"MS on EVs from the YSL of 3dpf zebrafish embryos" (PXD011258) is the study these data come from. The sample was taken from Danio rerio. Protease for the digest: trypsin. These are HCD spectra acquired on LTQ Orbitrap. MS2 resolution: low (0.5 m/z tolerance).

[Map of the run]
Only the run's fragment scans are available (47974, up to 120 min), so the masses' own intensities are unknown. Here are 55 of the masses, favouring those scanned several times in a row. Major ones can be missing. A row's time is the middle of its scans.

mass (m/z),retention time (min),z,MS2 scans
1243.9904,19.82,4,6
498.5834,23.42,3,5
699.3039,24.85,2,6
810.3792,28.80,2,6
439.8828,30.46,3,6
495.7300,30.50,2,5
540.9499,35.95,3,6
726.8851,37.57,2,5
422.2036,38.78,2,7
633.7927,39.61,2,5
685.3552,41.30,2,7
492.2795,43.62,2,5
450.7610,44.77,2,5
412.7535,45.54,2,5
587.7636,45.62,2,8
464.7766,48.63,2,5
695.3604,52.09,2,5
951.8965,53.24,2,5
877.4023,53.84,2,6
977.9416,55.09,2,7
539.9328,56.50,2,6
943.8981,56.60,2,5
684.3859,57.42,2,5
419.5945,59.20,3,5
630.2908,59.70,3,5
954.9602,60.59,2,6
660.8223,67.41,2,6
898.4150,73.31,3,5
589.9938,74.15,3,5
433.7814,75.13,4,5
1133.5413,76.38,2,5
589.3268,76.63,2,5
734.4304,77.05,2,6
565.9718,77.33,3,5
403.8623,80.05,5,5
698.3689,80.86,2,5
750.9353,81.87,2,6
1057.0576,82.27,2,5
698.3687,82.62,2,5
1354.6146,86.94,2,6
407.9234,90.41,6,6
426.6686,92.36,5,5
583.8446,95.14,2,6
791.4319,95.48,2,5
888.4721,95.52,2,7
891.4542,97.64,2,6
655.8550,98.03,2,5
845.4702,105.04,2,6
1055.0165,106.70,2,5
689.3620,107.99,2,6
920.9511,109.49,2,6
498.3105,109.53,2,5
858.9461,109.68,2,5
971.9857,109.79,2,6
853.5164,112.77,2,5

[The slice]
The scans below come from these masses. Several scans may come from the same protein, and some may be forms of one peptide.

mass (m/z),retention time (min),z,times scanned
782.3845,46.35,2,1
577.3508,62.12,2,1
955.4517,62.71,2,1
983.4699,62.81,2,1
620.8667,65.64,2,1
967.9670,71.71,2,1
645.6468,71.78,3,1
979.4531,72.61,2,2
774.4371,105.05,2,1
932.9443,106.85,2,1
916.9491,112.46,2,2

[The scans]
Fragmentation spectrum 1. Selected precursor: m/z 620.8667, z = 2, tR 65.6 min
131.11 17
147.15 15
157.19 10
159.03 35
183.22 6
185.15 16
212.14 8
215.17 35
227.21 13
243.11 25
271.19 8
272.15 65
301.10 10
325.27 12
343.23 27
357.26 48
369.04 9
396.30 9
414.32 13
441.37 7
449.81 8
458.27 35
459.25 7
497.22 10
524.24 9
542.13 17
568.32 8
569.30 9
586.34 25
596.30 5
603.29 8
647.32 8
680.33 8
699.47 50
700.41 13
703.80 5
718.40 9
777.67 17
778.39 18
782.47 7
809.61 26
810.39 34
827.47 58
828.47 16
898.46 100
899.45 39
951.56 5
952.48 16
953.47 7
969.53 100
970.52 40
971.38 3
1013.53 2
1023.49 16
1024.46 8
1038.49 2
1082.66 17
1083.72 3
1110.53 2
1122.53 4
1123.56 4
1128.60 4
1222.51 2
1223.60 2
Sequence: SALAAQLQTPIK, almost certain
Protein: Vitellogenin 2 (vtg2, Q1MTC4)
Assigned peaks: 898.46 (y8); 969.53 (y9); 272.15 (b3); 827.47 (y7); 699.47 (y6); 357.26 (y3); 970.52 (y9 isotope); 899.45 (y8 isotope); 458.27 (y4); 159.03 (b2); 343.23 (b4); 243.11 (y2-NH3); 586.34 (y5); 131.11 (a2); 1082.66 (y10); 542.13 (b6 or y10^2); 828.47 (y7 isotope); 952.48 (y9-NH3); 147.15 (y1); 700.41 (y6 isotope); 414.32 (b5 or y7^2); 325.27 (b4-H2O); 569.30 (y5-NH3); 396.30 (b5-H2O); 524.24 (b6-H2O); 449.81 (y8^2); 459.25 (y4 isotope); 953.47 (y9-NH3 isotope); 951.56 (y9-H2O); 1083.72 (y10 isotope)

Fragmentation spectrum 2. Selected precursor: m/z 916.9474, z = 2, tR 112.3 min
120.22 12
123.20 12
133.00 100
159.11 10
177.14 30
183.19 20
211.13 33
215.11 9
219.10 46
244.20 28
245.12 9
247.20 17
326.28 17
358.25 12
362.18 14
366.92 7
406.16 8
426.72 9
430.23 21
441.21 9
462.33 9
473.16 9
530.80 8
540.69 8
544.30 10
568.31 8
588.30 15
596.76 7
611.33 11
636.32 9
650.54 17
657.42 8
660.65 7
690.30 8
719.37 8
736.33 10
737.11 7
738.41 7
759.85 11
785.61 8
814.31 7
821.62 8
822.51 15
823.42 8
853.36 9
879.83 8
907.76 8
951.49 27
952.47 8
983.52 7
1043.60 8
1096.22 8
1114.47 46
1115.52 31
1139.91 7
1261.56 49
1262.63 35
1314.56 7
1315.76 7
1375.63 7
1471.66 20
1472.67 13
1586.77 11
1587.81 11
Sequence: FVDPLFYEYAGTWPK, almost certain
Protein: Vitellogenin 2 (vtg2, Q1MTC4)
Assigned peaks: 1261.56 (y10); 219.10 (a2); 1114.47 (y9); 1262.63 (y10 isotope); 1115.52 (y9 isotope); 244.20 (y2); 951.49 (y8); 430.23 (y3); 1471.66 (y12); 247.20 (b2); 588.30 (y5); 822.51 (y7); 362.18 (b3); 1472.67 (y12 isotope); 1587.81 (y13 isotope); 1586.77 (y13); 159.11 (W immonium); 544.30 (a5); 736.33 (y12^2); 441.21 (b4-H2O); 719.37 (b6); 823.42 (y7 isotope); 952.47 (y8 isotope); 1375.63 (a12); 983.52 (a8)

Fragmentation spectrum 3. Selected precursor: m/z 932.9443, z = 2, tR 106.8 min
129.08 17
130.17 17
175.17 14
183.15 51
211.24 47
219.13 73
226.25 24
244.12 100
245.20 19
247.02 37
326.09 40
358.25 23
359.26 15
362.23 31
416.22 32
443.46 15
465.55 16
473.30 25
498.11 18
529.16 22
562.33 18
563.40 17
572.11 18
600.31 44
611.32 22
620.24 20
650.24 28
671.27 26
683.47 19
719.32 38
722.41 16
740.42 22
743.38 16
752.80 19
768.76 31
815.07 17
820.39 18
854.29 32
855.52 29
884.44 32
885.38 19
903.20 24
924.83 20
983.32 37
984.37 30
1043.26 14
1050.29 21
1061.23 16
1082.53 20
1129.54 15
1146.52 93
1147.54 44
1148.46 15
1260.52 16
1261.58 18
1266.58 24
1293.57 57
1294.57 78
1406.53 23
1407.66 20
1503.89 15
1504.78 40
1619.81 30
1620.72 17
Compared with scan 2, the neutral mass is about 31.99 Da heavier. The peaks in common include that scan's b2, b3, b6 and y2. Shifted by that mass: scan 2's y5 to 620.24, y7 to 854.29, y8 to 983.32, y9 to 1146.52, y10 to 1293.57.
Sequence: FVDPLFYEYAGTW[Dioxidation]PK, highly likely
Protein: Vitellogenin 2 (vtg2, Q1MTC4)
Assigned peaks: 244.12 (y2); 1146.52 (y9); 219.13 (a2); 1293.57 (y10); 1147.54 (y9 isotope); 719.32 (b6); 983.32 (y8); 247.02 (b2); 854.29 (y7); 362.23 (b3); 226.25 (y2-H2O); 1406.53 (y11); 620.24 (y5); 1407.66 (y11 isotope); 752.80 (y12^2); 572.11 (b5); 130.17 (y1-NH3); 129.08 (y1-H2O); 743.38 (y12-H2O^2); 1129.54 (y9-NH3); 1503.89 (y12)

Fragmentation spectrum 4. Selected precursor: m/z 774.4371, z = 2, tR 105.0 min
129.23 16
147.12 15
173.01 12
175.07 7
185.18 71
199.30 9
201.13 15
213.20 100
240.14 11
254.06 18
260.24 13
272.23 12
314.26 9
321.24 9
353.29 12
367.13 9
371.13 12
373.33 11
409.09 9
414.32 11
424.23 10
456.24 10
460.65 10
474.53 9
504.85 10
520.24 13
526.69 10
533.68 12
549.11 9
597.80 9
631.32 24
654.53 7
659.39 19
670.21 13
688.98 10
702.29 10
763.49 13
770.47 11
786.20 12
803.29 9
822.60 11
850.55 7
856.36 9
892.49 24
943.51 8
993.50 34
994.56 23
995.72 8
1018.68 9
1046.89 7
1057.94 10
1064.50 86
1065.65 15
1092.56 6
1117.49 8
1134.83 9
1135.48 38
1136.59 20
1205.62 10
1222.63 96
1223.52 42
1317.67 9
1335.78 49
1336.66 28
Sequence: VLLSAATENT[Formyl]FLLK, highly likely
Protein: Vitellogenin 2 (vtg2, Q1MTC4)
Assigned peaks: 213.20 (b2); 1222.63 (y11); 1064.50 (y9); 185.18 (a2); 1335.78 (y12); 1223.52 (y11 isotope); 1135.48 (y10); 993.50 (y8); 1336.66 (y12 isotope); 892.49 (y7); 631.32 (y5-H2O); 994.56 (y8 isotope); 1136.59 (y10 isotope); 1065.65 (y9 isotope); 147.12 (y1); 260.24 (y2); 520.24 (y4); 763.49 (y6); 373.33 (y3); 1205.62 (y11-NH3); 456.24 (a5); 1317.67 (y12-H2O); 1117.49 (y10-H2O)

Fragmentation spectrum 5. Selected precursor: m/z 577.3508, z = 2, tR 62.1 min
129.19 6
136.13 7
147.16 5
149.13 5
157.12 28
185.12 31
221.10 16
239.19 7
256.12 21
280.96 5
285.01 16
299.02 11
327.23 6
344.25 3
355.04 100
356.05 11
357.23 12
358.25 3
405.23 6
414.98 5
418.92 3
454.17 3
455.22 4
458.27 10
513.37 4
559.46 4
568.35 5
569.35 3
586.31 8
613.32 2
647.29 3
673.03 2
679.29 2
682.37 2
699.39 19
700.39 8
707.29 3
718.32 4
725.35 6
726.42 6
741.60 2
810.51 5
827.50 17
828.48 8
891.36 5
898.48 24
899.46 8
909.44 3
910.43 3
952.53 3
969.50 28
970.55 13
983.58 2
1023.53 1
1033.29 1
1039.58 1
Relative to scan 1, the neutral mass is about 87.03 Da lighter. Shared peaks include scan 1's y1, y3, y4, y5, y6, y7, y8 and y9. Shifted by that mass: scan 1's b3 to 185.12 (b2 here), b4 to 256.12 (b3 here).
Sequence: ALAAQLQTPIK, almost certain
Protein: Vitellogenin 2 (vtg2, Q1MTC4)
Assigned peaks: 185.12 (b2); 969.50 (y9); 157.12 (a2); 898.48 (y8); 256.12 (b3); 699.39 (y6); 827.50 (y7); 970.55 (y9 isotope); 357.23 (y3); 458.27 (y4); 700.39 (y6 isotope); 828.48 (y7 isotope); 899.46 (y8 isotope); 586.31 (y5); 327.23 (b4); 810.51 (y7-NH3); 147.16 (y1); 455.22 (b5); 952.53 (y9-NH3); 358.25 (y3 isotope); 679.29 (b7-NH3); 682.37 (y6-NH3)

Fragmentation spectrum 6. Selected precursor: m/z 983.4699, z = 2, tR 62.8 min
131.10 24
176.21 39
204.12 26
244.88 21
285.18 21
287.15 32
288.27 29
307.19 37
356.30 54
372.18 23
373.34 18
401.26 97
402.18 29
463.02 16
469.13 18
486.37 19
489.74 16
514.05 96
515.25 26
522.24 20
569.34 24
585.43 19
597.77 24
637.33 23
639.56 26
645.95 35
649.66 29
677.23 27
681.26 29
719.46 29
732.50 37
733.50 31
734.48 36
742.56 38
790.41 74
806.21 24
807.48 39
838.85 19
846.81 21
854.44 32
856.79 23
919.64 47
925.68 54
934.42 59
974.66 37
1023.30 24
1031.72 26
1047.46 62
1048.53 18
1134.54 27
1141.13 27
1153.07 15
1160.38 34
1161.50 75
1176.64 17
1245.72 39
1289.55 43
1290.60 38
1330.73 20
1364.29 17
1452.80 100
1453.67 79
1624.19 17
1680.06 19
Sequence: [Carbamidomethyl]-TQNIYELQEAGAQGVC[Carbamidomethyl]K, more likely than not
Protein: Vitellogenin 2 (vtg2, Q1MTC4), if the peptide is right
Assigned peaks: 1452.80 (y13); 401.26 (b3); 514.05 (b4); 1453.67 (y13 isotope); 790.41 (y8); 1047.46 (y10); 919.64 (y9 or b7); 1289.55 (y12); 1290.60 (y12 isotope); 974.66 (precursor-H2O^2); 307.19 (y2); 1160.38 (y11); 287.15 (b2); 402.18 (b3 isotope); 719.46 (y7); 677.23 (b5); 515.25 (b4 isotope); 131.10 (a1); 806.21 (b6); 1680.06 (y15); 486.37 (a4); 1048.53 (y10 isotope); 1176.64 (b9); 463.02 (y4)

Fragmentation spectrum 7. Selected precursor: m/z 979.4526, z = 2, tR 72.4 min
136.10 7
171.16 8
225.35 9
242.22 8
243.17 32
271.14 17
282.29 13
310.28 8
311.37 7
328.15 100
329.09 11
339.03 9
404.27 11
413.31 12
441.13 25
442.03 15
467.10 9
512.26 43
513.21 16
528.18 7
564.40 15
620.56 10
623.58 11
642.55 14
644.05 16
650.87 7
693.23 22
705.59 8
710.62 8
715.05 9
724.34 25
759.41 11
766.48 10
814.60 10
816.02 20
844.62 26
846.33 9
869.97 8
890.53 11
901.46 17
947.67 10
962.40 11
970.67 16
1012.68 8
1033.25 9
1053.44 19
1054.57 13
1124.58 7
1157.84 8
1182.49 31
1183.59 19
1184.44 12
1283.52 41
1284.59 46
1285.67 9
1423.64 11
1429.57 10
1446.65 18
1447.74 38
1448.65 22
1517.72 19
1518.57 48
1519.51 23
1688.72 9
Sequence: [Acetyl]-DIGLAYTETC[Carbamidomethyl]VEC[Carbamidomethyl]TKR, more likely than not
Protein: Vitellogenin 2 (vtg2, Q1MTC4), if the peptide is right
Assigned peaks: 328.15 (b3); 512.26 (b5); 1283.52 (y10); 243.17 (a2); 1182.49 (y9); 844.62 (y14^2); 441.13 (b4); 693.23 (y5); 816.02 (y13^2); 1517.72 (y12); 1053.44 (y8); 1183.59 (y9 isotope); 1446.65 (y11); 271.14 (b2); 513.21 (b5 isotope); 970.67 (precursor-H2O^2); 564.40 (y4); 642.55 (y10^2); 1054.57 (y8 isotope); 413.31 (a4); 404.27 (y3); 759.41 (y12^2); 1429.57 (y11-NH3); 136.10 (Y immonium)

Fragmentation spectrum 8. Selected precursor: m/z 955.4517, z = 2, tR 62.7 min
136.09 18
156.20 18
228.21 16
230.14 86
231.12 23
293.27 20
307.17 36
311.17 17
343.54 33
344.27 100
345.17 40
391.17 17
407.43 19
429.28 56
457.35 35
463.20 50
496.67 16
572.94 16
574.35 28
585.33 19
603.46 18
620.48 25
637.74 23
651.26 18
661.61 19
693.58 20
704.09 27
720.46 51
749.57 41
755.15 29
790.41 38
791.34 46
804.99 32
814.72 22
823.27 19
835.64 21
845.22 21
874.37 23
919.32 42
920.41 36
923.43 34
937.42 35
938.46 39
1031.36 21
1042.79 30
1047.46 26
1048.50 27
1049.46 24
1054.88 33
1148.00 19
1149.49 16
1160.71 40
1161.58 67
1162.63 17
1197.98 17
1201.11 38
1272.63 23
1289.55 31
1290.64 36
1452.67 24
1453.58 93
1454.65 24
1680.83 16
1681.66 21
Sequence: TQNIYELQEAGAQ[Deamidated]GVC[Carbamidomethyl]K, highly likely
Protein: Vitellogenin 2 (vtg2, Q1MTC4)
Assigned peaks: 344.27 (b3); 1453.58 (y13); 230.14 (b2); 1161.58 (y11); 429.28 (a4); 720.46 (y7); 463.20 (y4); 791.34 (y8); 749.57 (b6); 1290.64 (y12); 307.17 (y2); 920.41 (y9); 457.35 (b4); 574.35 (y5-H2O); 1048.50 (y10); 620.48 (b5); 1454.65 (y13 isotope); 1272.63 (y12-H2O); 603.46 (b5-NH3); 136.09 (Y immonium); 1162.63 (y11 isotope); 1680.83 (y15)

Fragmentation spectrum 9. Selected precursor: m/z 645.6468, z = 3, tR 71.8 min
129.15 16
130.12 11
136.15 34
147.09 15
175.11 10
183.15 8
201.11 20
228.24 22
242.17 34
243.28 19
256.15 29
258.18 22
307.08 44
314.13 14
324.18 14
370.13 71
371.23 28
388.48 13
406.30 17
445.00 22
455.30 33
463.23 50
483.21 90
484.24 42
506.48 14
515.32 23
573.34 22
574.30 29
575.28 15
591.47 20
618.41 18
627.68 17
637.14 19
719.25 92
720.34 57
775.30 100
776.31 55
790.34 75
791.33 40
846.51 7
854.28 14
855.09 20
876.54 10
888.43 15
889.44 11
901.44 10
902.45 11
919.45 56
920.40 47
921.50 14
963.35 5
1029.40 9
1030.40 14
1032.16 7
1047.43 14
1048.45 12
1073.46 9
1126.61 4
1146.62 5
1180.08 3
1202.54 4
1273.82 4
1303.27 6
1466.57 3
Sequence: [Delta:H(2)C(2)]-TQNIYELQEAGAQGVC[Carbamidomethyl]K, highly likely
Protein: Vitellogenin 2 (vtg2, Q1MTC4)
Assigned peaks: 775.30 (b6); 719.25 (y7); 483.21 (b4); 790.34 (y8); 370.13 (b3); 919.45 (y9); 776.31 (b6 isotope); 463.23 (y4); 307.08 (y2); 791.33 (y8 isotope); 242.17 (b4^2); 136.15 (Y immonium); 574.30 (y5-NH3); 256.15 (b2); 515.32 (y10-H2O^2); 573.34 (b9^2); 406.30 (y3); 147.09 (y1); 888.43 (b7); 575.28 (y5-NH3 isotope); 1030.40 (y10-NH3); 1047.43 (y10); 889.44 (b7 isotope); 1029.40 (y10-H2O)

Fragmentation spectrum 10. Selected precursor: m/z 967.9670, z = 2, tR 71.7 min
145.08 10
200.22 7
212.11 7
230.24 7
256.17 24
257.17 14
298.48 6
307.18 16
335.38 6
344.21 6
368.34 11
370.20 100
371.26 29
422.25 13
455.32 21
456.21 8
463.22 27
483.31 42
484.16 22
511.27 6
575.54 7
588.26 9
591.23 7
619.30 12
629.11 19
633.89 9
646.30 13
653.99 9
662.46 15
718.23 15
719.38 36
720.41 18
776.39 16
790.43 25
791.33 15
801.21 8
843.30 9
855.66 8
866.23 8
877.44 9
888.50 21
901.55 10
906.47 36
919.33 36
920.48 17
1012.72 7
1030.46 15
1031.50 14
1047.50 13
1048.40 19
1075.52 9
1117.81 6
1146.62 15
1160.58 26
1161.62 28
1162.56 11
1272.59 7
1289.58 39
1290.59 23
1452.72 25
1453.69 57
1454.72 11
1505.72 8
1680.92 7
Same neutral mass as scan 9, in a different charge state and at about the same time. The peaks in common include scan 9's b4, b7, y2, y4, y7, y8, y9 and y10.
Sequence: [Delta:H(2)C(2)]-TQNIYELQEAGAQGVC[Carbamidomethyl]K, highly likely
Protein: Vitellogenin 2 (vtg2, Q1MTC4)
Assigned peaks: 370.20 (b3); 483.31 (b4); 1289.58 (y12); 919.33 (y9); 719.38 (y7); 371.26 (b3 isotope); 463.22 (y4); 1160.58 (y11); 790.43 (y8); 1452.72 (y13); 256.17 (b2); 1290.59 (y12 isotope); 455.32 (a4); 888.50 (b7); 720.41 (y7 isotope); 920.48 (y9 isotope); 307.18 (y2); 662.46 (y6); 791.33 (y8 isotope); 1030.46 (y10-NH3); 646.30 (b5); 1047.50 (y10); 1272.59 (y12-NH3); 591.23 (y5)

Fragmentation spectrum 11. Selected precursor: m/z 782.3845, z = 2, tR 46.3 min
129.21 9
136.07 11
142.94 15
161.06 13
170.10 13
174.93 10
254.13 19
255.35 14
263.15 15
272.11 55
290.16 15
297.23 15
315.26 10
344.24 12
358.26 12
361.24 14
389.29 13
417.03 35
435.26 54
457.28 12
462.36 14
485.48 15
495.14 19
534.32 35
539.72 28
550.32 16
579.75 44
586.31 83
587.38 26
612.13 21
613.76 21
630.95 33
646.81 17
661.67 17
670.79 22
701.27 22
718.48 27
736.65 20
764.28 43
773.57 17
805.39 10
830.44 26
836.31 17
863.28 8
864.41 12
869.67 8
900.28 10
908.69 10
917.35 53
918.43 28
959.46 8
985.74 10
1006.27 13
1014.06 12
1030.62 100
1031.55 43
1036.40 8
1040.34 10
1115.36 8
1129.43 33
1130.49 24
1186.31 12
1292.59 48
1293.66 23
Sequence: [Acetyl]-TQYVISEDPKADR, highly likely
Protein: Vitellogenin 2 (vtg2, Q1MTC4)
Assigned peaks: 1030.62 (y9); 586.31 (y5); 272.11 (b2); 435.26 (b3); 917.35 (y8); 1292.59 (y11); 1031.55 (y9 isotope); 534.32 (b4); 417.03 (b3-H2O); 1129.43 (y10); 918.43 (y8 isotope); 830.44 (y7); 587.38 (y5 isotope); 1130.49 (y10 isotope); 1293.66 (y11 isotope); 701.27 (y6); 254.13 (b2-H2O); 773.57 (precursor-H2O^2); 646.81 (y11^2); 290.16 (y2); 361.24 (y3); 344.24 (y3-NH3); 136.07 (Y immonium); 174.93 (y1); 863.28 (b7)

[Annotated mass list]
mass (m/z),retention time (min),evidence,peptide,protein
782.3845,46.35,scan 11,[Acetyl]-TQYVISEDPKADR,vtg2
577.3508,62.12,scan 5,ALAAQLQTPIK,vtg2
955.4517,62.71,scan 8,TQNIYELQEAGAQ[Deamidated]GVC[Carbamidomethyl]K,vtg2
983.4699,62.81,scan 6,[Carbamidomethyl]-TQNIYELQEAGAQGVC[Carbamidomethyl]K (uncertain),"vtg2, if the peptide is right"
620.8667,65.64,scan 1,SALAAQLQTPIK,vtg2
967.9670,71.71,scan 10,[Delta:H(2)C(2)]-TQNIYELQEAGAQGVC[Carbamidomethyl]K,vtg2
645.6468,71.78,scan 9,[Delta:H(2)C(2)]-TQNIYELQEAGAQGVC[Carbamidomethyl]K,vtg2
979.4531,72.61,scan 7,[Acetyl]-DIGLAYTETC[Carbamidomethyl]VEC[Carbamidomethyl]TKR (uncertain),"vtg2, if the peptide is right"
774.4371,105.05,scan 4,VLLSAATENT[Formyl]FLLK,vtg2
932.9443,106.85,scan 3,FVDPLFYEYAGTW[Dioxidation]PK,vtg2
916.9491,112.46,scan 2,FVDPLFYEYAGTWPK,vtg2

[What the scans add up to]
- Scans 1, 2, 3, 4, 5, 8, 9, 10 and 11: 6 peptides of Vitellogenin 2 (vtg2, Q1MTC4). These scans cover residues 58-86, 97-108 and 147-176 of its 1631 residues. Scans 6 and 7 may belong here too.